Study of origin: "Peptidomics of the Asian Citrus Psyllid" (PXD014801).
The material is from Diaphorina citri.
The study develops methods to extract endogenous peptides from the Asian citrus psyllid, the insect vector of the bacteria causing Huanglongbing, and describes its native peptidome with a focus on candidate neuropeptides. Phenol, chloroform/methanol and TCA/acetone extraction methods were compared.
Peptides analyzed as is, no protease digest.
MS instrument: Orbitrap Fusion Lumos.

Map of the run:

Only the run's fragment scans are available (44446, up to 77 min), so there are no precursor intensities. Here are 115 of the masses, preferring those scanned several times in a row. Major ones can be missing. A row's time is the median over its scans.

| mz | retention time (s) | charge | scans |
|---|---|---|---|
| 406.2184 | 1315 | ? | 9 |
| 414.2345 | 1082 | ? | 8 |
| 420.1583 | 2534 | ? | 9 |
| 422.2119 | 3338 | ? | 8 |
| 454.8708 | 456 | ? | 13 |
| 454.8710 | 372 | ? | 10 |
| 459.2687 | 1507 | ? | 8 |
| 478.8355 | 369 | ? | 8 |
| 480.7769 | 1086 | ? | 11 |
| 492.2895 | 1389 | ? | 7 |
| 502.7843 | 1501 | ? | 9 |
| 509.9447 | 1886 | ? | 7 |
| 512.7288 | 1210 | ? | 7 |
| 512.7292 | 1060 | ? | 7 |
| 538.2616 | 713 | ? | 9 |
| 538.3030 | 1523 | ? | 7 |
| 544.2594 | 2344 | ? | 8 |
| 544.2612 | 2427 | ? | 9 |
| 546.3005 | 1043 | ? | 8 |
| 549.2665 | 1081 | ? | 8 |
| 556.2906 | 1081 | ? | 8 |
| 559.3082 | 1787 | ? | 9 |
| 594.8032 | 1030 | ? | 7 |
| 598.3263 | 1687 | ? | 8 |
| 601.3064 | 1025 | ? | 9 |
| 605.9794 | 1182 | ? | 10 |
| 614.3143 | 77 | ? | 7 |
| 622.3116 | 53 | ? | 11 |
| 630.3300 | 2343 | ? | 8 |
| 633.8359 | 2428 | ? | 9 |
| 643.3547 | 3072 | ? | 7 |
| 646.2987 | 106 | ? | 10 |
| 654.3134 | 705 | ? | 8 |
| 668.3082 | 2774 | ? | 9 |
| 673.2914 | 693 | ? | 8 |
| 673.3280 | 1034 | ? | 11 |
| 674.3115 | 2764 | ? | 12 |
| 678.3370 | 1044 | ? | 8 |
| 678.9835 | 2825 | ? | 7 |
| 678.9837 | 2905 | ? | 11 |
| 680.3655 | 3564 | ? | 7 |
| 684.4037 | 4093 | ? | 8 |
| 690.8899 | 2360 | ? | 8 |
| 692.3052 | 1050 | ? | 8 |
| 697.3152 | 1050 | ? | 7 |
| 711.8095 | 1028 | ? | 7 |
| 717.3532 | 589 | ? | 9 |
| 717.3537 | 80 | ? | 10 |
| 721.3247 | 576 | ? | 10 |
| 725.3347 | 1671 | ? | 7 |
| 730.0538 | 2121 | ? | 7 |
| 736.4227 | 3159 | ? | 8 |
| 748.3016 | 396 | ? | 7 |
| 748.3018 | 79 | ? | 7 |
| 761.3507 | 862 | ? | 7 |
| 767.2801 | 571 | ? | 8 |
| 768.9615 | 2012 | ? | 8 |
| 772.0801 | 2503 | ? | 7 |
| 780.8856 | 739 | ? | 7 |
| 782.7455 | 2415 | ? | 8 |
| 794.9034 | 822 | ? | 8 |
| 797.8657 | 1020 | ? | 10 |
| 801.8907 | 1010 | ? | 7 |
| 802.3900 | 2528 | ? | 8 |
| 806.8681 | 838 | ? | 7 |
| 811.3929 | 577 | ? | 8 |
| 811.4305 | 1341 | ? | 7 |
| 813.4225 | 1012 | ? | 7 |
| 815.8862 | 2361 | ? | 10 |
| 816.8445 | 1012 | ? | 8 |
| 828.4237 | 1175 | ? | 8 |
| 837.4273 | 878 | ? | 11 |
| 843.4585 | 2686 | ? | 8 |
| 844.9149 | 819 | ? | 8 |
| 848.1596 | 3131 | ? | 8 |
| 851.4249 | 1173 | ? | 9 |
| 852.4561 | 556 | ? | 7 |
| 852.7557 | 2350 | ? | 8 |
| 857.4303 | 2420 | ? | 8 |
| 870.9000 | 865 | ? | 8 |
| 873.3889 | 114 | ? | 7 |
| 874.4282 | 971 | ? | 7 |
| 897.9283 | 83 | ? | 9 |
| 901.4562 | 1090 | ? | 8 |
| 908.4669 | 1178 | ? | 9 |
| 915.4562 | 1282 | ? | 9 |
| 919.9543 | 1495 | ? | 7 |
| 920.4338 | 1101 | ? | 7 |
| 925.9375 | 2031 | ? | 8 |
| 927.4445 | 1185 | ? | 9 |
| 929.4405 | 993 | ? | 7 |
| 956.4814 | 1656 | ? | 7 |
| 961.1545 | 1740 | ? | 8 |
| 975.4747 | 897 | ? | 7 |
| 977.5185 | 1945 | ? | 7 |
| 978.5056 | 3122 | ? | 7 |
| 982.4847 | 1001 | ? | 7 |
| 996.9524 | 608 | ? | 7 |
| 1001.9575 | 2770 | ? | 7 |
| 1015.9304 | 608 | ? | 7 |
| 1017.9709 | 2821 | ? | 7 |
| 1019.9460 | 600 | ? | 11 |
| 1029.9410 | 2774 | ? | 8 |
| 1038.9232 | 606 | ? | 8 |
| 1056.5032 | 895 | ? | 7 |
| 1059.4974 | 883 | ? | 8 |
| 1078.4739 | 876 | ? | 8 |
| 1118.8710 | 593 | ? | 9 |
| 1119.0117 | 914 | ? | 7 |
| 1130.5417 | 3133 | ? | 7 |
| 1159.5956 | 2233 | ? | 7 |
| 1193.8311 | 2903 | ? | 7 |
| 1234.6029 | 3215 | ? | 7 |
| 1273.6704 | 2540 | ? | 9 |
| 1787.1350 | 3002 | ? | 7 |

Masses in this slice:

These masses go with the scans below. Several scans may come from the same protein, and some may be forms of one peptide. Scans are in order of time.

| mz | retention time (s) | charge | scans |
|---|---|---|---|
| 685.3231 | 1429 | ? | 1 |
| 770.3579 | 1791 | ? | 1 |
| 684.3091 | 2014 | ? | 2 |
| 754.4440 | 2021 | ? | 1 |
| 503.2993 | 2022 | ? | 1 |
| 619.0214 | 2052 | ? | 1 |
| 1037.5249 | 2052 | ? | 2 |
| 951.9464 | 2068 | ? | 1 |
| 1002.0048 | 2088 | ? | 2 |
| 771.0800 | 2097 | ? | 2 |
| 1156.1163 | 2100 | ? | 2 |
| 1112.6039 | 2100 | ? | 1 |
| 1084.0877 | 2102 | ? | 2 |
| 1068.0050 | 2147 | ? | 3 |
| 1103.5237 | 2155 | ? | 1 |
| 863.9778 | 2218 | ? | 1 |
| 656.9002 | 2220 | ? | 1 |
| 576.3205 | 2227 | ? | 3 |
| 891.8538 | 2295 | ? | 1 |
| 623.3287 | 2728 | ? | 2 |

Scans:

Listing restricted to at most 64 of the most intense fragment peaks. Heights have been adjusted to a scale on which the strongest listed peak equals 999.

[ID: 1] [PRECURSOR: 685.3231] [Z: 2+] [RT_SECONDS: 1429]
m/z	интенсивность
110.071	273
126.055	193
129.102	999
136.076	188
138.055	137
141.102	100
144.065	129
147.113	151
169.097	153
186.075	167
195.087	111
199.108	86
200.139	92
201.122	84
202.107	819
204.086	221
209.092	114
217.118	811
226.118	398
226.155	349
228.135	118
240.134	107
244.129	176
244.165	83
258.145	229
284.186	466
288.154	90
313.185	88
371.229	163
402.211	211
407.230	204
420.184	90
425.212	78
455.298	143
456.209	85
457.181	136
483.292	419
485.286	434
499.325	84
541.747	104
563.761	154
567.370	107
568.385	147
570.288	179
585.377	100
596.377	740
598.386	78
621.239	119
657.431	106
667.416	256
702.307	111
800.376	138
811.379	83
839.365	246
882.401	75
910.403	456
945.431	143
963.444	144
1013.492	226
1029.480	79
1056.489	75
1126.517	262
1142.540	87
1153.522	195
Rank 1: DKPADEFAAHAPT, high
Source protein: Small ribosomal subunit protein uS2 (Q0PXX8)
Peak labels: y2+ at 217.118 | b2-H2O+ at 226.118 | H immonium at 110.071 | y11+ at 1126.517 | b11+ at 1153.522 | b2+ at 244.129 | y11++ at 563.761 | b9+ at 945.431 | b10++ at 541.747 | y3+ at 288.154 | a3+ at 313.185 | y2-H2O+ at 199.108 | y4+ at 425.212

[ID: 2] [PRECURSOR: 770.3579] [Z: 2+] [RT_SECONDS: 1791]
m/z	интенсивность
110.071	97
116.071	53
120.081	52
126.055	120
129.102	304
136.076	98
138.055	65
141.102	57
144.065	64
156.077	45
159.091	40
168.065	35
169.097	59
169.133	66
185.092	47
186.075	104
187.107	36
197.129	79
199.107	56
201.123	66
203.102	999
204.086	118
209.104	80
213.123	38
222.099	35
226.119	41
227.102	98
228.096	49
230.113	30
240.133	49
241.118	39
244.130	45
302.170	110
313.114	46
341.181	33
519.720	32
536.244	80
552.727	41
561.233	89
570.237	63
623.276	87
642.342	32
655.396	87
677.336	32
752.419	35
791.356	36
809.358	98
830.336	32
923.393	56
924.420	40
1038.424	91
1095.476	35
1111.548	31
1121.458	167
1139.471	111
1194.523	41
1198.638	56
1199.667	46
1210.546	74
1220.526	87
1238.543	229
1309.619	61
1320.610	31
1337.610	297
Rank 1: HAPTESWNDTVVPS, very high
Source protein: Small ribosomal subunit protein uS2 (Q0PXX8)
Peak labels: y2+ at 203.102 | b12+ at 1337.610 | b11+ at 1238.543 | b10-H2O+ at 1121.458 | b10+ at 1139.471 | y3+ at 302.170 | b7+ at 809.358 | H immonium at 110.071 | b9+ at 1038.424 | b10-H2O++ at 561.233 | b6+ at 623.276 | b11-H2O+ at 1220.526 | b2+ at 209.104 | b5+ at 536.244 | internal VP at 197.129 | a11+ at 1210.546 | internal VP-CO at 169.133 | internal TV at 201.123 | b10++ at 570.237 | a12+ at 1309.619 | internal AP at 169.097 | internal AP-CO at 141.102 | internal PT at 199.107 | b8+ at 923.393 | y2-H2O+ at 185.092 | W immonium at 159.091 | b7-H2O+ at 791.356 | b9++ at 519.720

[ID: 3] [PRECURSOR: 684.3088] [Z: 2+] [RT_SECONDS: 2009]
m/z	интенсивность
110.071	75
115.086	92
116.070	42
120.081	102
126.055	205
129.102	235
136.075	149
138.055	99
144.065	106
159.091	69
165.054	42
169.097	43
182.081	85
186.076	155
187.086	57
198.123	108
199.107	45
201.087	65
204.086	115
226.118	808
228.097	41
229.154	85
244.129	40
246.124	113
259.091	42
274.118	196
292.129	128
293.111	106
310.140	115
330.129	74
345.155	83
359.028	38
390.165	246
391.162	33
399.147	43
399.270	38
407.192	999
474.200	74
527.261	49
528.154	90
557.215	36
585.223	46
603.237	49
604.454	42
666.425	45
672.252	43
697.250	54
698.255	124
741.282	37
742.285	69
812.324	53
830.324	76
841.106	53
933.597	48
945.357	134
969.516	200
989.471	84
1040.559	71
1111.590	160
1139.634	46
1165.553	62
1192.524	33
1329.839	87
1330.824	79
Rank 1: SWAEESASIPQY, very high
Source protein: Small ribosomal subunit protein uS2 (Q0PXX8)
Peak labels: y3+ at 407.192 | y3-NH3+ at 390.165 | b2+ at 274.118 | Y immonium at 136.075 | y2-H2O+ at 292.129 | y2+ at 310.140 | a2+ at 246.124 | y2-NH3+ at 293.111 | y1+ at 182.081 | b3+ at 345.155 | b8-H2O+ at 830.324 | internal AEE at 330.129 | b4+ at 474.200 | W immonium at 159.091 | b5+ at 603.237 | b5-H2O+ at 585.223

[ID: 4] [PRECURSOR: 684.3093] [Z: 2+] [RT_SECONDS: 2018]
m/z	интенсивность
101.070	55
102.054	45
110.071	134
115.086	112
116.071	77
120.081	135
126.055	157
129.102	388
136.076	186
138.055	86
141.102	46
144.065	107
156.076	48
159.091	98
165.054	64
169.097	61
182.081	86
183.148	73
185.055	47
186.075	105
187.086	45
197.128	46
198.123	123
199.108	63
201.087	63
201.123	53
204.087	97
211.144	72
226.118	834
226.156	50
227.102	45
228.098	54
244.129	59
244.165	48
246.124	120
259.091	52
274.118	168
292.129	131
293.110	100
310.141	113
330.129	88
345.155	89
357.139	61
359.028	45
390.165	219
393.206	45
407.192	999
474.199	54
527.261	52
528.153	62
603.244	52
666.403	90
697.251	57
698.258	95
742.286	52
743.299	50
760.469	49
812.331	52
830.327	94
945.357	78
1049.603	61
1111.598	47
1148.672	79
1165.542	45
The same precursor as scan 3 and at about the same time. The peaks in common include that scan's b2+, b3+, b4+, b5+, y1+, y2+ and y3+.
Rank 1: SWAEESASIPQY, very high
Source protein: Small ribosomal subunit protein uS2 (Q0PXX8)
Peak labels: y3+ at 407.192 | y3-NH3+ at 390.165 | Y immonium at 136.076 | b2+ at 274.118 | y2-H2O+ at 292.129 | a2+ at 246.124 | y2+ at 310.141 | y2-NH3+ at 293.110 | W immonium at 159.091 | b8-H2O+ at 830.327 | b3+ at 345.155 | internal AEE at 330.129 | y1+ at 182.081 | Q immonium at 101.070 | b4+ at 474.199 | b5+ at 603.244 | b7-H2O+ at 743.299 | E immonium at 102.054

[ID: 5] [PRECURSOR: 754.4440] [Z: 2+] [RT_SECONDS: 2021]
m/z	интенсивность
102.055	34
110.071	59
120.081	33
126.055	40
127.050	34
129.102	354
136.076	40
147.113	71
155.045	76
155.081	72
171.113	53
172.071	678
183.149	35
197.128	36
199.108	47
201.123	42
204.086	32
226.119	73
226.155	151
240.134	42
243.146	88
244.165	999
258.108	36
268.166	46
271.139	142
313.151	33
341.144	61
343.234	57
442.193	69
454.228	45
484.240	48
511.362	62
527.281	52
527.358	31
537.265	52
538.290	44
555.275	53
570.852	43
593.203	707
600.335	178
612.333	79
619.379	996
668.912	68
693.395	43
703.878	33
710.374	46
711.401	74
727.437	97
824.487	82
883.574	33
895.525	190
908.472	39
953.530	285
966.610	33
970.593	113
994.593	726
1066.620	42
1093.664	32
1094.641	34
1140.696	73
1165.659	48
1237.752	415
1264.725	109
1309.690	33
Rank 1: GNVPGLSEKVLAVPK, very high
Source protein: Uncharacterized protein LOC113472191 isoform X1 (LOC113472191, A0A3Q0JGY9)
Peak labels: y2+ at 244.165 | y12++ at 619.379 | b2+ at 172.071 | y12+ at 1237.752 | y1-H2O+ at 129.102 | y2-H2O+ at 226.155 | b3+ at 271.139 | y9+ at 970.593 | b13+ at 1264.725 | a3+ at 243.146 | internal PGLSEK at 612.333 | b2-NH3+ at 155.045 | y11+ at 1140.696 | internal PG at 155.081 | y1+ at 147.113 | y13++ at 668.912 | y3+ at 343.234 | internal GL at 171.113 | b12+ at 1165.659 | internal PGLSE at 484.240 | internal PGL at 268.166 | y11++ at 570.852 | internal LS at 201.123 | internal VP at 197.128 | E immonium at 102.055 | y5+ at 527.358

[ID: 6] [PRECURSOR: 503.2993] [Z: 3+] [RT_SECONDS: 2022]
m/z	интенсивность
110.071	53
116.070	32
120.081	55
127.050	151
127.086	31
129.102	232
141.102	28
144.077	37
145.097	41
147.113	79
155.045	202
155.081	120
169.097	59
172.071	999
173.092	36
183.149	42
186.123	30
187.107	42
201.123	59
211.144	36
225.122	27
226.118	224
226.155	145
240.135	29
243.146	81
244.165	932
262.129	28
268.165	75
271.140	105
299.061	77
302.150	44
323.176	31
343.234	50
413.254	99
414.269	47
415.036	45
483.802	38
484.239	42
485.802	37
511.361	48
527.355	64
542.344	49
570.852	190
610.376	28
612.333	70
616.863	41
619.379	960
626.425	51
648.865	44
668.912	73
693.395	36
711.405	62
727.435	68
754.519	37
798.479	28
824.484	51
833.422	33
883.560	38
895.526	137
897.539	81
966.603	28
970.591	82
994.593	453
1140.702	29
Same neutral mass as scan 5, at another charge and at about the same time. The peaks in common include that scan's y2+, y3+, y5+, y9+, y11+, y11++, y12++ and y13++.
Rank 1: GNVPGLSEKVLAVPK, very high
Source protein: Uncharacterized protein LOC113472191 isoform X1 (LOC113472191, A0A3Q0JGY9)
Peak labels: b2+ at 172.071 | y12++ at 619.379 | y2+ at 244.165 | y1-H2O+ at 129.102 | b2-NH3+ at 155.045 | y11++ at 570.852 | y2-H2O+ at 226.155 | internal PG at 155.081 | b3+ at 271.140 | y12+++ at 413.254 | y9+ at 970.591 | a3+ at 243.146 | y1+ at 147.113 | internal PGL at 268.165 | y13++ at 668.912 | internal PGLSEK at 612.333 | y5+ at 527.355 | internal LS at 201.123 | y6+ at 626.425 | y3+ at 343.234 | y10++ at 542.344 | y4+ at 414.269 | internal PGLSE at 484.239 | y8+ at 883.560 | y9++ at 485.802 | a2+ at 144.077 | y7+ at 754.519 | internal PG-CO at 127.086 | y11+ at 1140.702 | y12-H2O++ at 610.376

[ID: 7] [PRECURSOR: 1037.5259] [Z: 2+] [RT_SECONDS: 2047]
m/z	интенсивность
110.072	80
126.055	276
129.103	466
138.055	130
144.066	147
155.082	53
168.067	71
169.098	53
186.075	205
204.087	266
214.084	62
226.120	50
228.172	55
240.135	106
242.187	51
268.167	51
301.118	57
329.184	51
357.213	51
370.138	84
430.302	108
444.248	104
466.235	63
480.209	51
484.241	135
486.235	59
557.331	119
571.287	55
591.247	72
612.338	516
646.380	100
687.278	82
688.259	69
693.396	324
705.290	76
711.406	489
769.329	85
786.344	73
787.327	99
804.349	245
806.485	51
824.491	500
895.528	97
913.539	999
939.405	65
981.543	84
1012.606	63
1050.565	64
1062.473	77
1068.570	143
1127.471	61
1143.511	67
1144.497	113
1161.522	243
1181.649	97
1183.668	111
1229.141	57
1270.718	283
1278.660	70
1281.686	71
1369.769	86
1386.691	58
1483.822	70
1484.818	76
Rank 1: SSGSSGQNVSGNVPGLSEKVLA, high
Source protein: Uncharacterized protein LOC113472191 isoform X1 (LOC113472191, A0A3Q0JGY9)
Peak labels: y9+ at 913.539 | internal PGLSEK at 612.338 | y13+ at 1270.718 | b9+ at 804.349 | b13+ at 1161.522 | internal PGLSE at 484.241 | b13-NH3+ at 1144.497 | y12+ at 1183.668 | y4+ at 430.302 | internal SEKV at 444.248 | y6+ at 646.380 | b9-NH3+ at 787.327 | y9-H2O+ at 895.528 | y14+ at 1369.769 | b8-H2O+ at 687.278 | b8+ at 705.290 | y15+ isotope at 1484.818 | b9-H2O+ at 786.344 | b7+ at 591.247 | y15+ at 1483.822 | b8-NH3+ at 688.259 | b13-H2O+ at 1143.511 | y10+ at 1012.606 | b3-H2O+ at 214.084 | b4-H2O+ at 301.118 | internal PGL at 268.167 | internal EKV at 357.213

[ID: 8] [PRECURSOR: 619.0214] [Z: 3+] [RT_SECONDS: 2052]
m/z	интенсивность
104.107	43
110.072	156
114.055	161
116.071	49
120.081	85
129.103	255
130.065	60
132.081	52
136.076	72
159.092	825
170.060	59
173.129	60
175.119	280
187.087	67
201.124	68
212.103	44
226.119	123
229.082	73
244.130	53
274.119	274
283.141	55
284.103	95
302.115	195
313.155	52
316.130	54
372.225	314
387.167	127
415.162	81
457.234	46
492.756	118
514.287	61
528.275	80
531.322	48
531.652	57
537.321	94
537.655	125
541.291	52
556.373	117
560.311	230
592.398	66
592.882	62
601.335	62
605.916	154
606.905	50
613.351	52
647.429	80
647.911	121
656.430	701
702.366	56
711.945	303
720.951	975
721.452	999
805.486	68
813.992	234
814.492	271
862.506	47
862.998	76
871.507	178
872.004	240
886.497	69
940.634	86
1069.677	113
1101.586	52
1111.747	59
Rank 1: (ac)-ADWETVTILRKKPQK, high
Source protein: Endothelial differentiation-related factor 1 homolog (LOC103513642, A0A1S3D8M3)
Peak labels: y12++ isotope at 721.452 | y12++ at 720.951 | W immonium at 159.092 | y11++ at 656.430 | y3+ at 372.225 | y12-H2O++ at 711.945 | internal DW-CO at 274.119 | y13++ isotope at 814.492 | y1-H2O+ at 129.103 | y14++ isotope at 872.004 | y13++ at 813.992 | internal DW at 302.115 | y14++ at 871.507 | b1+ at 114.055 | a3+ at 387.167 | internal PQ at 226.119 | y11-NH3++ at 647.911 | y9++ at 556.373 | b3+ at 415.162 | y11-H2O++ at 647.429 | y14-NH3++ at 862.998 | b2+ at 229.082 | internal TV at 201.124 | y13-NH3++ at 805.486 | internal TV-CO at 173.129 | internal WE at 316.130 | precursor-NH3+++ at 613.351 | y14-H2O++ at 862.506

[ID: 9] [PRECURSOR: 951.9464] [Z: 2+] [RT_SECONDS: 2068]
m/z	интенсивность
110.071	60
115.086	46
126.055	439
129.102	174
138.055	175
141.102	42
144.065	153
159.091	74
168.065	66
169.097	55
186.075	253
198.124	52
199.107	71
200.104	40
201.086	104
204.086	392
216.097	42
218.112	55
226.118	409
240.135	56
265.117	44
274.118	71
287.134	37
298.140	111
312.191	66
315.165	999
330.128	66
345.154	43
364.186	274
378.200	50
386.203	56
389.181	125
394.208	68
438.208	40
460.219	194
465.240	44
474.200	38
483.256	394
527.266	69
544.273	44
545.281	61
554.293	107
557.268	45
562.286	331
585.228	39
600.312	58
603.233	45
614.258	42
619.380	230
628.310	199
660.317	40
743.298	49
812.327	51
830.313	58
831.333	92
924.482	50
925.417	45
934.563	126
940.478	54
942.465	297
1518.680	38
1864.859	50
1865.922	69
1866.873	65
Against scan 4, this peptide measures about 535.27 Da heavier. Shared peaks include that scan's b2+, b3+, b4+ and b5+. Shifted by that mass: scan 4's y3+ to 942.465 (y9+ here).
Rank 1: SWAEESASIPQYAPAPQA, very high
Source protein: Small ribosomal subunit protein uS2 (Q0PXX8)
Peak labels: y3+ at 315.165 | y5+ at 483.256 | y9+ at 942.465 | internal PQYAPA at 628.310 | internal PQYA at 460.219 | internal PQY at 389.181 | y3-NH3+ at 298.140 | y6+ at 554.293 | y2-NH3+ at 201.086 | W immonium at 159.091 | b2+ at 274.118 | internal PAPQ at 394.208 | internal AEE at 330.128 | y4+ at 386.203 | internal APA at 240.135 | y2+ at 218.112 | b7-H2O+ at 743.298 | b5+ at 603.233 | internal PQYAP at 557.268 | b3+ at 345.154 | y2-H2O+ at 200.104 | b5-H2O+ at 585.228 | b4+ at 474.200

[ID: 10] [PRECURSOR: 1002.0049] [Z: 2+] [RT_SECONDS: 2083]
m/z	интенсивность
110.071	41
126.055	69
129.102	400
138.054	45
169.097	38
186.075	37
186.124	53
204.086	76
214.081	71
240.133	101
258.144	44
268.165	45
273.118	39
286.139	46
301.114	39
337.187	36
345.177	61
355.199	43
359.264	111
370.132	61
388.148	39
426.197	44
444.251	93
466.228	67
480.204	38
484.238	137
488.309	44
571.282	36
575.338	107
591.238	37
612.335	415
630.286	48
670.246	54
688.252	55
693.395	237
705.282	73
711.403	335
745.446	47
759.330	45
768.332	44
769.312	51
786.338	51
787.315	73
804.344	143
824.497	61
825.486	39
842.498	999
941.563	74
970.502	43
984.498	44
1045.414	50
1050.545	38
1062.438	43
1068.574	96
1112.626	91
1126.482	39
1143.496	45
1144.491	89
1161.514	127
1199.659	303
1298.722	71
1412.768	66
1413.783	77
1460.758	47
Relative to scan 7, this peptide measures about 71.04 Da lighter. The peaks in common include scan 7's b7+, b8+, b9+ and b13+. Shifted by that mass: scan 7's y4+ to 359.264 (y3+ here), y6+ to 575.338 (y5+ here), y9+ to 842.498 (y8+ here), y10+ to 941.563 (y9+ here), y12+ to 1112.626 (y11+ here).
Rank 1: SSGSSGQNVSGNVPGLSEKVL, very high
Source protein: Uncharacterized protein LOC113472191 isoform X1 (LOC113472191, A0A3Q0JGY9)
Peak labels: y8+ at 842.498 | internal PGLSEK at 612.335 | y12+ at 1199.659 | b9+ at 804.344 | internal PGLSE at 484.238 | b13+ at 1161.514 | y3+ at 359.264 | y5+ at 575.338 | internal EK-H2O at 240.133 | y11+ at 1112.626 | b13-NH3+ at 1144.491 | y14+ isotope at 1413.783 | y9+ at 941.563 | b8+ at 705.282 | b9-NH3+ at 787.315 | b3-H2O+ at 214.081 | y13+ at 1298.722 | y14+ at 1412.768 | y8-H2O+ at 824.497 | internal SEK at 345.177 | b8-NH3+ at 688.252 | b9-H2O+ at 786.338 | b12-NH3+ at 1045.414 | y7+ at 745.446 | internal PGL at 268.165 | b13-H2O+ at 1143.496 | y4+ at 488.309 | internal EK at 258.144 | internal PGLS at 355.199 | b12+ at 1062.438 | internal SGQ at 273.118 | b5-H2O+ at 388.148 | b4-H2O+ at 301.114 | b7+ at 591.238

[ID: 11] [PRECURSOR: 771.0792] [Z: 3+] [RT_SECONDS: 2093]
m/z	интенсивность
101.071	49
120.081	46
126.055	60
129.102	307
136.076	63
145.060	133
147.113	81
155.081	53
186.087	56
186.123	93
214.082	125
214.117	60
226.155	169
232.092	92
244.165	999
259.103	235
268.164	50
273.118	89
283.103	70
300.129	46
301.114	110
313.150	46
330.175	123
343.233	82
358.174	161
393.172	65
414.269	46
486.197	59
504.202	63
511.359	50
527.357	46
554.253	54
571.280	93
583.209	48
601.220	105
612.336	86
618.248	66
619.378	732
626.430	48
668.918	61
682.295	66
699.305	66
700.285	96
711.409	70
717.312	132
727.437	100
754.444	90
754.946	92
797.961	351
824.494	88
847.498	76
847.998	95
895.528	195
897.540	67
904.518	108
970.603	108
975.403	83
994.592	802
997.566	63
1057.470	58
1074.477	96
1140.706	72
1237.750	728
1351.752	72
Compared with scan 6, this peptide measures about 803.34 Da heavier. The peaks in common include that scan's y3+, y4+, y5+, y6+, y9+, y11+, y12++ and y13++. Moved by the same mass: that scan's b2+ to 975.403 (b11+ here), b3+ to 1074.477 (b12+ here).
Rank 1: SGSSGQNVSGNVPGLSEKVLAVPK, very high
Source protein: Uncharacterized protein LOC113472191 isoform X1 (LOC113472191, A0A3Q0JGY9)
Peak labels: y2+ at 244.165 | y12++ at 619.378 | y12+ at 1237.750 | y16++ at 797.961 | y1-H2O+ at 129.102 | internal SGN at 259.103 | y2-H2O+ at 226.155 | internal NVSG at 358.174 | b2+ at 145.060 | b8+ at 717.312 | b3-H2O+ at 214.082 | b4-H2O+ at 301.114 | y18++ at 904.518 | y9+ at 970.603 | b7-NH3+ at 601.220 | b12+ at 1074.477 | b8-NH3+ at 700.285 | y17++ isotope at 847.998 | internal NV-CO at 186.123 | b3+ at 232.092 | y15++ isotope at 754.946 | y15++ at 754.444 | internal SGQ at 273.118 | internal PGLSEK at 612.336 | b11+ at 975.403 | y3+ at 343.233 | y1+ at 147.113 | y17++ at 847.498 | y11+ at 1140.706 | b8-H2O+ at 699.305 | b7+ at 618.248 | b6+ at 504.202 | y13++ at 668.918 | internal NV at 214.117 | b6-H2O+ at 486.197 | internal GQ at 186.087 | internal PG at 155.081 | internal PGL at 268.164 | Q immonium at 101.071 | y6+ at 626.430 | y4+ at 414.269 | y5+ at 527.357 | internal GQN at 300.129

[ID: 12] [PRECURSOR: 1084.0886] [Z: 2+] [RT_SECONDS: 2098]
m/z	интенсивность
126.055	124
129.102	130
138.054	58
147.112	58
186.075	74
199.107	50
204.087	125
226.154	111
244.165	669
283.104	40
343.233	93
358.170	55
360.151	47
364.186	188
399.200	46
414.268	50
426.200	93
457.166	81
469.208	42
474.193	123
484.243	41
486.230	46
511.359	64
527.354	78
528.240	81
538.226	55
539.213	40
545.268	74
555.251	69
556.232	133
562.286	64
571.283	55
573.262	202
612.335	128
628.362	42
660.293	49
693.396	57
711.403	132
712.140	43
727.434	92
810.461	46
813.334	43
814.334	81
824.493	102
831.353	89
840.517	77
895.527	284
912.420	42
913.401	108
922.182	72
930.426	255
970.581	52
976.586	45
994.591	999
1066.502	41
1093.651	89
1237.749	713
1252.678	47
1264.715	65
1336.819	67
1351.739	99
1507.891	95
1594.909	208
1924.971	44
Against scan 11, this peptide measures about 144.05 Da lighter. The peaks in common include scan 11's y1+, y2+, y3+, y4+, y5+ and y12+. Moved by the same mass: scan 11's b6+ to 360.151 (b4+ here), b7+ to 474.193 (b5+ here), b8+ to 573.262 (b6+ here), b11+ to 831.353 (b9+ here), b12+ to 930.426 (b10+ here).
Rank 1: SSGQNVSGNVPGLSEKVLAVPK, very high
Source protein: Uncharacterized protein LOC113472191 isoform X1 (LOC113472191, A0A3Q0JGY9)
Peak labels: y12+ at 1237.749 | y2+ at 244.165 | b10+ at 930.426 | y16+ at 1594.909 | b6+ at 573.262 | b6-NH3+ at 556.232 | y1-H2O+ at 129.102 | internal PGLSEK at 612.335 | b5+ at 474.193 | y2-H2O+ at 226.154 | b10-NH3+ at 913.401 | y15+ at 1507.891 | y3+ at 343.233 | b9+ at 831.353 | b9-NH3+ at 814.334 | b5-NH3+ at 457.166 | y5+ at 527.354 | a6+ at 545.268 | b6-H2O+ at 555.251 | y13+ at 1336.819 | y1+ at 147.112 | internal NVSG at 358.170 | y4+ at 414.268 | b7+ at 660.293 | b4+ at 360.151 | internal GQNV at 399.200 | b10-H2O+ at 912.420 | internal PGLSE at 484.243

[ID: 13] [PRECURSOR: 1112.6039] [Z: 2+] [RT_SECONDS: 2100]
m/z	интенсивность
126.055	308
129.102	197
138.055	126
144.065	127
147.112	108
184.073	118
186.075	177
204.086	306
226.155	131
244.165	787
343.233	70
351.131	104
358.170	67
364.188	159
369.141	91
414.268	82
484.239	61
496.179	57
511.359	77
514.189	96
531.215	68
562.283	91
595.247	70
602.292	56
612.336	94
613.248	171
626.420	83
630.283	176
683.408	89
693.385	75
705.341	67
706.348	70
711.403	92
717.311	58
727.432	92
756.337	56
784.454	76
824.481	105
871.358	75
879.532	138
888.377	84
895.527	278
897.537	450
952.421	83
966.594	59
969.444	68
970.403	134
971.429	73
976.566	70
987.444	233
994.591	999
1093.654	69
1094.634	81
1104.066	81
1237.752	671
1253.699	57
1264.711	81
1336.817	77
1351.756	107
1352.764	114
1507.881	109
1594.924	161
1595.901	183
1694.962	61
Relative to scan 12, the neutral mass is about 57.03 Da heavier. Recurring here: scan 12's y1+, y2+, y3+, y4+, y12+, y13+, y15+ and y16+. Moved by the same mass: that scan's b5+ to 531.215 (b6+ here), b6+ to 630.283 (b7+ here), b7+ to 717.311 (b8+ here), b9+ to 888.377 (b10+ here), b10+ to 987.444 (b11+ here).
Rank 1: GSSGQNVSGNVPGLSEKVLAVPK, high
Source protein: Uncharacterized protein LOC113472191 isoform X1 (LOC113472191, A0A3Q0JGY9)
Peak labels: y2+ at 244.165 | y12+ at 1237.752 | b11+ at 987.444 | y1-H2O+ at 129.102 | b7+ at 630.283 | b7-NH3+ at 613.248 | y16+ at 1594.924 | y2-H2O+ at 226.155 | y15+ at 1507.881 | y1+ at 147.112 | b6-NH3+ at 514.189 | internal PGLSEK at 612.336 | b10+ at 888.377 | y6+ at 626.420 | y4+ at 414.268 | y13+ at 1336.817 | b10-NH3+ at 871.358 | y3+ at 343.233 | b11-H2O+ at 969.444 | b6+ at 531.215 | internal NVSG at 358.170 | internal PGLSE at 484.239 | b8+ at 717.311

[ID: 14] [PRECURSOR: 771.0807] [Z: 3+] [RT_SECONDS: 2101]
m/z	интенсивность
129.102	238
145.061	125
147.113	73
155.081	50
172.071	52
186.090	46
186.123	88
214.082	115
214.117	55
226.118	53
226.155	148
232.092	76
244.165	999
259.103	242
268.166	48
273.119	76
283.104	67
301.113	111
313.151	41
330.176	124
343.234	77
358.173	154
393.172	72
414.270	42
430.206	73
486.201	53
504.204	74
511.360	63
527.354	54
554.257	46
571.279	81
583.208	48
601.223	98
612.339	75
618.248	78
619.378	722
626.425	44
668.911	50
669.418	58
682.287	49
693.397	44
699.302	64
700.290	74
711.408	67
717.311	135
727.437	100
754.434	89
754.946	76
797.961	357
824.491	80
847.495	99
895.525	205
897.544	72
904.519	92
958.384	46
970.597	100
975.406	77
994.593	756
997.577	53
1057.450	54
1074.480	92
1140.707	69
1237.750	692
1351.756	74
The same precursor as scan 11 and at about the same time. Recurring here: that scan's y9+, y11+, y12+, y12++, y13++, y16++, y17++ and y18++.
Rank 1: SGSSGQNVSGNVPGLSEKVLAVPK, very high
Source protein: Uncharacterized protein LOC113472191 isoform X1 (LOC113472191, A0A3Q0JGY9)
Peak labels: y2+ at 244.165 | y12++ at 619.378 | y12+ at 1237.750 | y16++ at 797.961 | internal SGN at 259.103 | y1-H2O+ at 129.102 | internal NVSG at 358.173 | y2-H2O+ at 226.155 | b8+ at 717.311 | b2+ at 145.061 | b3-H2O+ at 214.082 | b4-H2O+ at 301.113 | y9+ at 970.597 | y17++ at 847.495 | b7-NH3+ at 601.223 | y18++ at 904.519 | b12+ at 1074.480 | internal NV-CO at 186.123 | b7+ at 618.248 | b11+ at 975.406 | y3+ at 343.234 | b3+ at 232.092 | internal SGQ at 273.119 | b6+ at 504.204 | b8-NH3+ at 700.290 | y1+ at 147.113 | y11+ at 1140.707 | b8-H2O+ at 699.302 | y13++ isotope at 669.418 | internal NV at 214.117 | b12-NH3+ at 1057.450 | y5+ at 527.354 | internal GN at 172.071 | y13++ at 668.911 | internal PG at 155.081 | internal PGL at 268.166 | b11-NH3+ at 958.384 | y6+ at 626.425 | y4+ at 414.270

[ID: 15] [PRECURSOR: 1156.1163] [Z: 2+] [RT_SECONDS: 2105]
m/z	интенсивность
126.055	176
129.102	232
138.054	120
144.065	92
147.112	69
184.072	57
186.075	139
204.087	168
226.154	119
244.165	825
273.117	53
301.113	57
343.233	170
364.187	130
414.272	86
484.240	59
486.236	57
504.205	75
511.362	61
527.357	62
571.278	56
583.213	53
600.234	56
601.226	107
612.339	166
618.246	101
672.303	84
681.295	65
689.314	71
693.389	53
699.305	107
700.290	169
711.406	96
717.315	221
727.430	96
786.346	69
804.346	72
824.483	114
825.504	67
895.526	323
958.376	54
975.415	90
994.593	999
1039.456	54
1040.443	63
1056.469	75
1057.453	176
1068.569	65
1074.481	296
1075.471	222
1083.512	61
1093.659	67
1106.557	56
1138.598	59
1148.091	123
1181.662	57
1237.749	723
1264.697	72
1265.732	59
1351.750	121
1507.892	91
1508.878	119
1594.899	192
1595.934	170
Same neutral mass as scan 14, at another charge and at about the same time. The peaks in common include that scan's b11+, b12+, y1+, y2+, y3+, y4+, y5+ and y12+.
Rank 1: SGSSGQNVSGNVPGLSEKVLAVPK, high
Source protein: Uncharacterized protein LOC113472191 isoform X1 (LOC113472191, A0A3Q0JGY9)
Peak labels: y2+ at 244.165 | y12+ at 1237.749 | b12+ at 1074.481 | y1-H2O+ at 129.102 | b8+ at 717.315 | y16+ at 1594.899 | b12-NH3+ at 1057.453 | y3+ at 343.233 | b8-NH3+ at 700.290 | y2-H2O+ at 226.154 | b8-H2O+ at 699.305 | b7-NH3+ at 601.226 | b7+ at 618.246 | y15+ at 1507.892 | b11+ at 975.415 | y4+ at 414.272 | b12-H2O+ at 1056.469 | b6+ at 504.205 | b9+ at 804.346 | y1+ at 147.112 | y5+ at 527.357 | internal PGLSE at 484.240 | b4-H2O+ at 301.113 | b7-H2O+ at 600.234 | b11-NH3+ at 958.376 | internal SGQ at 273.117

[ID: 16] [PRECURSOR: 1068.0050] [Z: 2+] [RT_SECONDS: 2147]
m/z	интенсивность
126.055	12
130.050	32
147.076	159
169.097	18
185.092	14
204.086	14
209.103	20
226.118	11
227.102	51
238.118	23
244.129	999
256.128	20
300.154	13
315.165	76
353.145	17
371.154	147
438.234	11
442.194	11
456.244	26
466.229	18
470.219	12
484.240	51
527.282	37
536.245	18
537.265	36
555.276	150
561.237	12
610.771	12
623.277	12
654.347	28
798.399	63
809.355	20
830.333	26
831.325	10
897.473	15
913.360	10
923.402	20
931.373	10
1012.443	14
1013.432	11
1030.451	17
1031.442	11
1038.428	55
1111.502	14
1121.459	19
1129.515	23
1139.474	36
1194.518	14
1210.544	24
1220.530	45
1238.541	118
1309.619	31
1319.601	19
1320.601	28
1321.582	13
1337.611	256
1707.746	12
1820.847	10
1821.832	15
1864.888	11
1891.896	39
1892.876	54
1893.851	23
Compared with scan 2, this peptide measures about 595.29 Da heavier. Recurring here: scan 2's b5+, b6+, b7+, b8+, b9+, b10+, b11+ and b12+. Moved by the same mass: scan 2's y2+ to 798.399 (y8+ here), y3+ to 897.473 (y9+ here).
Rank 1: HAPTESWNDTVVPSADLAPQ, very high
Source protein: Small ribosomal subunit protein uS2 (Q0PXX8)
Peak labels: y2+ at 244.129 | b12+ at 1337.611 | y1+ at 147.076 | internal PSADLA at 555.276 | internal PSAD at 371.154 | b11+ at 1238.541 | y3+ at 315.165 | y8+ at 798.399 | b9+ at 1038.428 | internal PSADL at 484.240 | y2-NH3+ at 227.102 | b11-H2O+ at 1220.530 | b18+ at 1891.896 | b10+ at 1139.474 | y1-NH3+ at 130.050 | y13-NH3+ at 1309.619 | b12-H2O+ isotope at 1320.601 | a11+ at 1210.544 | internal PSA-H2O at 238.118 | b2+ at 209.103 | b8+ at 923.402 | b7+ at 809.355 | internal PSA at 256.128 | b10-H2O+ at 1121.459 | b12-H2O+ at 1319.601 | b5+ at 536.245 | internal AP at 169.097 | y9+ at 897.473 | internal PS at 185.092 | internal ADL at 300.154 | b6+ at 623.277 | b10-H2O++ at 561.237 | b11-H2O++ at 610.771 | b16+ at 1707.746 | y2-H2O+ at 226.118 | b17+ at 1820.847

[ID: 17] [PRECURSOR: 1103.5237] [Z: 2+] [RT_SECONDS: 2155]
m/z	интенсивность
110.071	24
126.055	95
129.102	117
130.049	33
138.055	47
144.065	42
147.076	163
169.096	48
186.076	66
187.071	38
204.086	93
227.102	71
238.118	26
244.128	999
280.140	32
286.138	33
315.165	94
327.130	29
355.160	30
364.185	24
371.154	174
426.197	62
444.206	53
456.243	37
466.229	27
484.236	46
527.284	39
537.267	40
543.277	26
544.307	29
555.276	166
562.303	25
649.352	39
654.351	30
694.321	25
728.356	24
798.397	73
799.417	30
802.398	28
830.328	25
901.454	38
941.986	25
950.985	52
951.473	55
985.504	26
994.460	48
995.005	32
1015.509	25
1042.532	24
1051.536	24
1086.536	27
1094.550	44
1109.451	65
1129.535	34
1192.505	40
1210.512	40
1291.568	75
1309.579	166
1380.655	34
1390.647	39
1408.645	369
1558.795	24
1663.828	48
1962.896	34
Relative to scan 16, this peptide measures about 71.04 Da heavier. Recurring here: scan 16's y1+, y2+, y3+ and y8+. Shifted by that mass: that scan's b2+ to 280.140 (b3+ here), b10+ to 1210.512 (b11+ here), b11+ to 1309.579 (b12+ here), b12+ to 1408.645 (b13+ here).
Rank 1: AHAPTESWNDTVVPSADLAPQ, very high
Source protein: Small ribosomal subunit protein uS2 (Q0PXX8)
Peak labels: y2+ at 244.128 | b13+ at 1408.645 | internal PSAD at 371.154 | internal PSADLA at 555.276 | b12+ at 1309.579 | y1+ at 147.076 | y3+ at 315.165 | b12-H2O+ at 1291.568 | y8+ at 798.397 | y2-NH3+ at 227.102 | internal AP at 169.096 | internal PSADL at 484.236 | b11+ at 1210.512 | b11-H2O+ at 1192.505 | b13-H2O+ at 1390.647 | internal AD at 187.071 | a13+ at 1380.655 | y1-NH3+ at 130.049 | b3+ at 280.140 | y5+ at 543.277 | H immonium at 110.071

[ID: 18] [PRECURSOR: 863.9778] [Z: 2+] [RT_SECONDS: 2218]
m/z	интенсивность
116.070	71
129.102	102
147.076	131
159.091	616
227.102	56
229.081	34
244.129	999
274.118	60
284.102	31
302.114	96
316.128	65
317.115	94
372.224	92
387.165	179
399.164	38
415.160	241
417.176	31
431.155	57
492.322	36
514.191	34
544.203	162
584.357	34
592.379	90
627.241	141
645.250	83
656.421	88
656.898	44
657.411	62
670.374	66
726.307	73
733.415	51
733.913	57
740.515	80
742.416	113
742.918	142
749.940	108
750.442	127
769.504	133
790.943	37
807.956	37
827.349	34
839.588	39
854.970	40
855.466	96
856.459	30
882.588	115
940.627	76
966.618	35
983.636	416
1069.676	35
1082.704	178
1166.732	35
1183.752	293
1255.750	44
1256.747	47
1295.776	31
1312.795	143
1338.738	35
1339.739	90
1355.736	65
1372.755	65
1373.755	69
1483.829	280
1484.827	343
Compared with scan 8, the neutral mass is about 128.10 Da lighter. The peaks in common include that scan's b2+ and b3+. Moved by the same mass, divided by the ion's charge: that scan's y3+ to 244.129 (y2+ here), y9++ to 492.322 (y8++ here), y11++ to 592.379 (y10++ here), y12++ to 656.898 (y11++ here), y13++ to 749.940 (y12++ here).
Rank 1: (ac)-ADWETVTILRKKPQ, very high
Source protein: Endothelial differentiation-related factor 1 homolog (LOC103513642, A0A1S3D8M3)
Peak labels: y2+ at 244.129 | W immonium at 159.091 | y8+ at 983.636 | b12+ isotope at 1484.827 | y10+ at 1183.752 | b12+ at 1483.829 | b3+ at 415.160 | a3+ at 387.165 | y9+ at 1082.704 | b4+ at 544.203 | y11+ at 1312.795 | b12++ isotope at 742.918 | b5-H2O+ at 627.241 | y6+ at 769.504 | y1+ at 147.076 | y12++ isotope at 750.442 | y7+ at 882.588 | b12++ at 742.416 | y12++ at 749.940 | precursor-NH3++ at 855.466 | internal DW at 302.114 | y3+ at 372.224 | y10++ at 592.379 | y5+ at 656.421 | b5+ at 645.250 | b6-H2O+ at 726.307 | internal WE at 316.128 | b11+ at 1355.736 | internal DW-CO at 274.118 | b12-H2O++ isotope at 733.913 | internal DWE at 431.155 | y2-NH3+ at 227.102 | b12-H2O++ at 733.415 | y11++ at 656.898 | precursor-H2O++ at 854.970 | internal WET-H2O at 399.164 | b13++ at 790.943 | y8++ at 492.322 | y10-NH3+ at 1166.732 | y8-NH3+ at 966.618 | b2+ at 229.081 | b7-H2O+ at 827.349 | internal WET at 417.176 | y11-NH3+ at 1295.776

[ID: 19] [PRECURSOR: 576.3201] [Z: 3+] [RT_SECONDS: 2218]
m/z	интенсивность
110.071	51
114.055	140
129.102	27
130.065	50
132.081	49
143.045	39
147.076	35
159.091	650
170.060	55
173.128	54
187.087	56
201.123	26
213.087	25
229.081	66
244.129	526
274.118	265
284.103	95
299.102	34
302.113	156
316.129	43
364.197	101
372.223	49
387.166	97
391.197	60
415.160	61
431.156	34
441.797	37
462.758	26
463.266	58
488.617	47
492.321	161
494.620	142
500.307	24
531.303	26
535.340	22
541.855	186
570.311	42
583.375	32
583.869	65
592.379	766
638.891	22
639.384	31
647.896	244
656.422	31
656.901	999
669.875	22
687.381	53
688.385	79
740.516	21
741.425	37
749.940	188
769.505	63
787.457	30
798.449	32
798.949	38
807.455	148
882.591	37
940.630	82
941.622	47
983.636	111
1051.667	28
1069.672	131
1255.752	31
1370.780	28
Same neutral mass as scan 18, in a different charge state and at about the same time. Recurring here: that scan's y5+, y6+, y7+, y8+, y8++, y10++, y11++ and y12++.
Rank 1: (ac)-ADWETVTILRKKPQ, very high
Source protein: Endothelial differentiation-related factor 1 homolog (LOC103513642, A0A1S3D8M3)
Peak labels: y11++ at 656.901 | y10++ at 592.379 | W immonium at 159.091 | y2+ at 244.129 | internal DW-CO at 274.118 | y11-H2O++ at 647.896 | y12++ at 749.940 | y9++ at 541.855 | y8++ at 492.321 | internal DW at 302.113 | y13++ at 807.455 | b1+ at 114.055 | y8+ at 983.636 | a3+ at 387.166 | b2+ at 229.081 | y10-NH3++ at 583.869 | y6+ at 769.505 | b3+ at 415.160 | internal TV-CO at 173.128 | y3+ at 372.223 | internal WE at 316.129 | precursor-H2O+++ at 570.311 | y13-H2O++ isotope at 798.949 | y7+ at 882.591 | y7++ at 441.797 | y12-NH3++ at 741.425 | y1+ at 147.076 | internal DWE at 431.156 | y10-H2O++ at 583.375 | y13-H2O++ at 798.449 | y5+ at 656.422 | internal TV at 201.123

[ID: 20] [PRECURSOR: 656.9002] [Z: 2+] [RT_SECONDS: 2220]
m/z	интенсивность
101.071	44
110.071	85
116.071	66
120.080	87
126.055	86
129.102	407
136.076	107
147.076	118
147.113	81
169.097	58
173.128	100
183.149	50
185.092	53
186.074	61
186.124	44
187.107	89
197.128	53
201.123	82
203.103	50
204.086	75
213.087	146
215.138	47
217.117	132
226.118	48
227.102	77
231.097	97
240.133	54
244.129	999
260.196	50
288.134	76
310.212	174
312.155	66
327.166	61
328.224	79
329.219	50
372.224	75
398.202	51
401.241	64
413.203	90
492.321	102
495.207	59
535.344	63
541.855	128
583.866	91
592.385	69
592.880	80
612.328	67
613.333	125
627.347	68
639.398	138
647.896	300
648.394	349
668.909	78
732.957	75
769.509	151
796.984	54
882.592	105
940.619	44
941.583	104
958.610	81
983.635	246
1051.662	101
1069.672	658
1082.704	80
Relative to scan 19, the neutral mass is about 414.15 Da lighter. The peaks in common include scan 19's y2+, y3+, y6+, y7+, y8+, y8++, y9++ and y10++.
Rank 1: ETVTILRKKPQ, very high
Source protein: Endothelial differentiation-related factor 1 homolog (LOC103513642, A0A1S3D8M3)
Peak labels: y2+ at 244.129 | b9+ at 1069.672 | precursor-H2O++ isotope at 648.394 | precursor-H2O++ at 647.896 | y8+ at 983.635 | internal TIL-H2O at 310.212 | y6+ at 769.509 | b2-H2O+ at 213.087 | y5-NH3+ at 639.398 | y9++ at 541.855 | y1+ at 147.076 | y7+ at 882.592 | b8+ at 941.583 | y8++ at 492.321 | b9-H2O+ at 1051.662 | internal TV-CO at 173.128 | b2+ at 231.097 | b10++ at 583.866 | b4-H2O+ at 413.203 | internal TV at 201.123 | y9+ at 1082.704 | internal TIL at 328.224 | y2-NH3+ at 227.102 | y3+ at 372.224 | y10++ at 592.385 | b3-H2O+ at 312.155 | b9++ at 535.344 | internal TI-H2O at 197.128 | a2+ at 203.103 | y2-H2O+ at 226.118 | internal TI at 215.138 | Q immonium at 101.071

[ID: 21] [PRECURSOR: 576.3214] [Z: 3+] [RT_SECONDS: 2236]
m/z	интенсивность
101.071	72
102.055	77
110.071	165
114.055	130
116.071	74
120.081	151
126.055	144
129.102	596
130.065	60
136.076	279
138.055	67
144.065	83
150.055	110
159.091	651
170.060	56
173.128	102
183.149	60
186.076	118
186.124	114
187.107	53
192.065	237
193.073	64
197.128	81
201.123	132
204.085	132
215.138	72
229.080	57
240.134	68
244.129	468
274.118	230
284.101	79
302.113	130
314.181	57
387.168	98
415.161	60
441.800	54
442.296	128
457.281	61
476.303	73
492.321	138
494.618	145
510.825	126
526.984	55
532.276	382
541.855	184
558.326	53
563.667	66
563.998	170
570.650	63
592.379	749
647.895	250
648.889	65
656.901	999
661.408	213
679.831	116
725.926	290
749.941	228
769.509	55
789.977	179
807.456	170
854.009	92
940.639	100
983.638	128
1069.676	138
Same neutral mass as scan 18, at another charge and at about the same time. Recurring here: scan 18's b3+, y2+, y6+, y8+, y8++, y10++, y11++ and y12++.
Rank 1: (ac)-ADWETVTILRKKPQ, very high
Source protein: Endothelial differentiation-related factor 1 homolog (LOC103513642, A0A1S3D8M3)
Peak labels: y11++ at 656.901 | y10++ at 592.379 | W immonium at 159.091 | y2+ at 244.129 | y11-H2O++ at 647.895 | internal DW-CO at 274.118 | y12++ at 749.941 | y9++ at 541.855 | y13++ at 807.456 | y8++ at 492.321 | internal TV at 201.123 | b1+ at 114.055 | internal DW at 302.113 | y8+ at 983.638 | internal TV-CO at 173.128 | a3+ at 387.168 | internal TI-H2O at 197.128 | E immonium at 102.055 | internal TI at 215.138 | Q immonium at 101.071 | precursor-NH3+++ at 570.650 | b3+ at 415.161 | b2+ at 229.080 | y6+ at 769.509 | y7++ at 441.800

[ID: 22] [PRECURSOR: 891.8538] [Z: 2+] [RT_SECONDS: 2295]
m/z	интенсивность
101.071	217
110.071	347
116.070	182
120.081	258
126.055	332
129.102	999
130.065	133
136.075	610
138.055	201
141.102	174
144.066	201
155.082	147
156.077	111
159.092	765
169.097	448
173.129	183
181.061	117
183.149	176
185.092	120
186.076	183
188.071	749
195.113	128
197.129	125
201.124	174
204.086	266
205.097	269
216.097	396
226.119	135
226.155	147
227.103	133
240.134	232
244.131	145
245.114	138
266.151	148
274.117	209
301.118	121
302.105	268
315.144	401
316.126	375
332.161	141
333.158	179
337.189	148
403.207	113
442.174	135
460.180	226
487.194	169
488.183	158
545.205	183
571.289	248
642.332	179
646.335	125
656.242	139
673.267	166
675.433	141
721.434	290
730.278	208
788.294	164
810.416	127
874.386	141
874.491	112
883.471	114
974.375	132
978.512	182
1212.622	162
Rank 1: ADDWGQDWSNSTSQW, very high
Source protein: Small ribosomal subunit protein uS2 (Q0PXX8)
Peak labels: W immonium at 159.092 | y1+ at 205.097 | b3+ at 302.105 | Q immonium at 101.071 | b5+ at 545.205 | y2+ at 333.158 | b6+ at 673.267 | b7+ at 788.294 | b4+ at 488.183 | b6-NH3+ at 656.242 | b8+ at 974.375

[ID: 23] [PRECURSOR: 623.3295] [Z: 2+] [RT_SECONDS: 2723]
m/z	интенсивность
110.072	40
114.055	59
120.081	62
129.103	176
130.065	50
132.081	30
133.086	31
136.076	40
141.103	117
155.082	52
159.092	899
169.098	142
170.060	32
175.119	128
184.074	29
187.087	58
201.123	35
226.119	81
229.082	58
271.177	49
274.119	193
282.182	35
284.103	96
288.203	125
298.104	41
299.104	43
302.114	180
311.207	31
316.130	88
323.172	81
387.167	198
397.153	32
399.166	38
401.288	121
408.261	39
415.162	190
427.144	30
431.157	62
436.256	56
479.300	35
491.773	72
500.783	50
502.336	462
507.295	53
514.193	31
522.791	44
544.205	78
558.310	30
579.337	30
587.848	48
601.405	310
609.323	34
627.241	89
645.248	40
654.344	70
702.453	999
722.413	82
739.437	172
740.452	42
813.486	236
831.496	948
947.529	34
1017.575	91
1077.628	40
Relative to scan 19, this peptide measures about 481.29 Da lighter. Recurring here: that scan's b1+, b2+ and b3+. Moved by the same mass: scan 19's y6+ to 288.203 (y2+ here), y7+ to 401.288 (y3+ here), y8+ to 502.336 (y4+ here).
Rank 1: (ac)-ADWETVTILR, very high
Source protein: Endothelial differentiation-related factor 1 homolog (LOC103513642, A0A1S3D8M3)
Peak labels: y6+ at 702.453 | y7+ at 831.496 | W immonium at 159.092 | y4+ at 502.336 | y5+ at 601.405 | y7-H2O+ at 813.486 | a3+ at 387.167 | internal DW-CO at 274.119 | b3+ at 415.162 | internal DW at 302.114 | y1+ at 175.119 | y2+ at 288.203 | y3+ at 401.288 | y8+ at 1017.575 | b5-H2O+ at 627.241 | internal WE at 316.130 | b4+ at 544.205 | internal DWE at 431.157 | b1+ at 114.055 | b2+ at 229.082 | y8-NH3++ at 500.783 | y2-NH3+ at 271.177 | b5+ at 645.248 | internal TV at 201.123 | b3-H2O+ at 397.153

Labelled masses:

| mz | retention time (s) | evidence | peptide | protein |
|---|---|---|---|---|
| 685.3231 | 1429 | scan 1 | DKPADEFAAHAPT | Small ribosomal subunit protein uS2 (Q0PXX8) |
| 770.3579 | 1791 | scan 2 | HAPTESWNDTVVPS | Small ribosomal subunit protein uS2 (Q0PXX8) |
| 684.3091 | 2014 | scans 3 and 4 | SWAEESASIPQY | Small ribosomal subunit protein uS2 (Q0PXX8) |
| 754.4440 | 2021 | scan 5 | GNVPGLSEKVLAVPK | Uncharacterized protein LOC113472191 isoform X1 (A0A3Q0JGY9) |
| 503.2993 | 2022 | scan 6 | GNVPGLSEKVLAVPK | Uncharacterized protein LOC113472191 isoform X1 (A0A3Q0JGY9) |
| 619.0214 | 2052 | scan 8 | (ac)-ADWETVTILRKKPQK | Endothelial differentiation-related factor 1 homolog (A0A1S3D8M3) |
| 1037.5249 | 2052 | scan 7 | SSGSSGQNVSGNVPGLSEKVLA | Uncharacterized protein LOC113472191 isoform X1 (A0A3Q0JGY9) |
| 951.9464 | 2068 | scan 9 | SWAEESASIPQYAPAPQA | Small ribosomal subunit protein uS2 (Q0PXX8) |
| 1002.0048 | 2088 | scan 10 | SSGSSGQNVSGNVPGLSEKVL | Uncharacterized protein LOC113472191 isoform X1 (A0A3Q0JGY9) |
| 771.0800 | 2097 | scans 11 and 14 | SGSSGQNVSGNVPGLSEKVLAVPK | Uncharacterized protein LOC113472191 isoform X1 (A0A3Q0JGY9) |
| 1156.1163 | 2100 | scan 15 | SGSSGQNVSGNVPGLSEKVLAVPK | Uncharacterized protein LOC113472191 isoform X1 (A0A3Q0JGY9) |
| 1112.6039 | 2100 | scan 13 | GSSGQNVSGNVPGLSEKVLAVPK | Uncharacterized protein LOC113472191 isoform X1 (A0A3Q0JGY9) |
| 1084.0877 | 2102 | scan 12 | SSGQNVSGNVPGLSEKVLAVPK | Uncharacterized protein LOC113472191 isoform X1 (A0A3Q0JGY9) |
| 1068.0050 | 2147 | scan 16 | HAPTESWNDTVVPSADLAPQ | Small ribosomal subunit protein uS2 (Q0PXX8) |
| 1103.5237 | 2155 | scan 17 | AHAPTESWNDTVVPSADLAPQ | Small ribosomal subunit protein uS2 (Q0PXX8) |
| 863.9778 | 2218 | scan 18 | (ac)-ADWETVTILRKKPQ | Endothelial differentiation-related factor 1 homolog (A0A1S3D8M3) |
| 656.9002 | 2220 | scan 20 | ETVTILRKKPQ | Endothelial differentiation-related factor 1 homolog (A0A1S3D8M3) |
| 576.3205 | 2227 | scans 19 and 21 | (ac)-ADWETVTILRKKPQ | Endothelial differentiation-related factor 1 homolog (A0A1S3D8M3) |
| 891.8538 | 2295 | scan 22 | ADDWGQDWSNSTSQW | Small ribosomal subunit protein uS2 (Q0PXX8) |
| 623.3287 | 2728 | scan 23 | (ac)-ADWETVTILR | Endothelial differentiation-related factor 1 homolog (A0A1S3D8M3) |

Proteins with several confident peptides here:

- Scans 1, 2, 3, 4, 9, 16, 17 and 22: 7 peptides of Small ribosomal subunit protein uS2 (Q0PXX8). These scans cover residues 226-272 and 287-301 of its 301 residues.
- Scans 5, 6, 7, 10, 11, 12, 13, 14 and 15: 6 peptides of Uncharacterized protein LOC113472191 isoform X1 (LOC113472191, A0A3Q0JGY9). These scans cover residues 25-49 of its 99 residues.
- Scans 8, 18, 19, 20, 21 and 23: 4 peptides of Endothelial differentiation-related factor 1 homolog (LOC103513642, A0A1S3D8M3). These scans cover residues 2-16 of its 145 residues.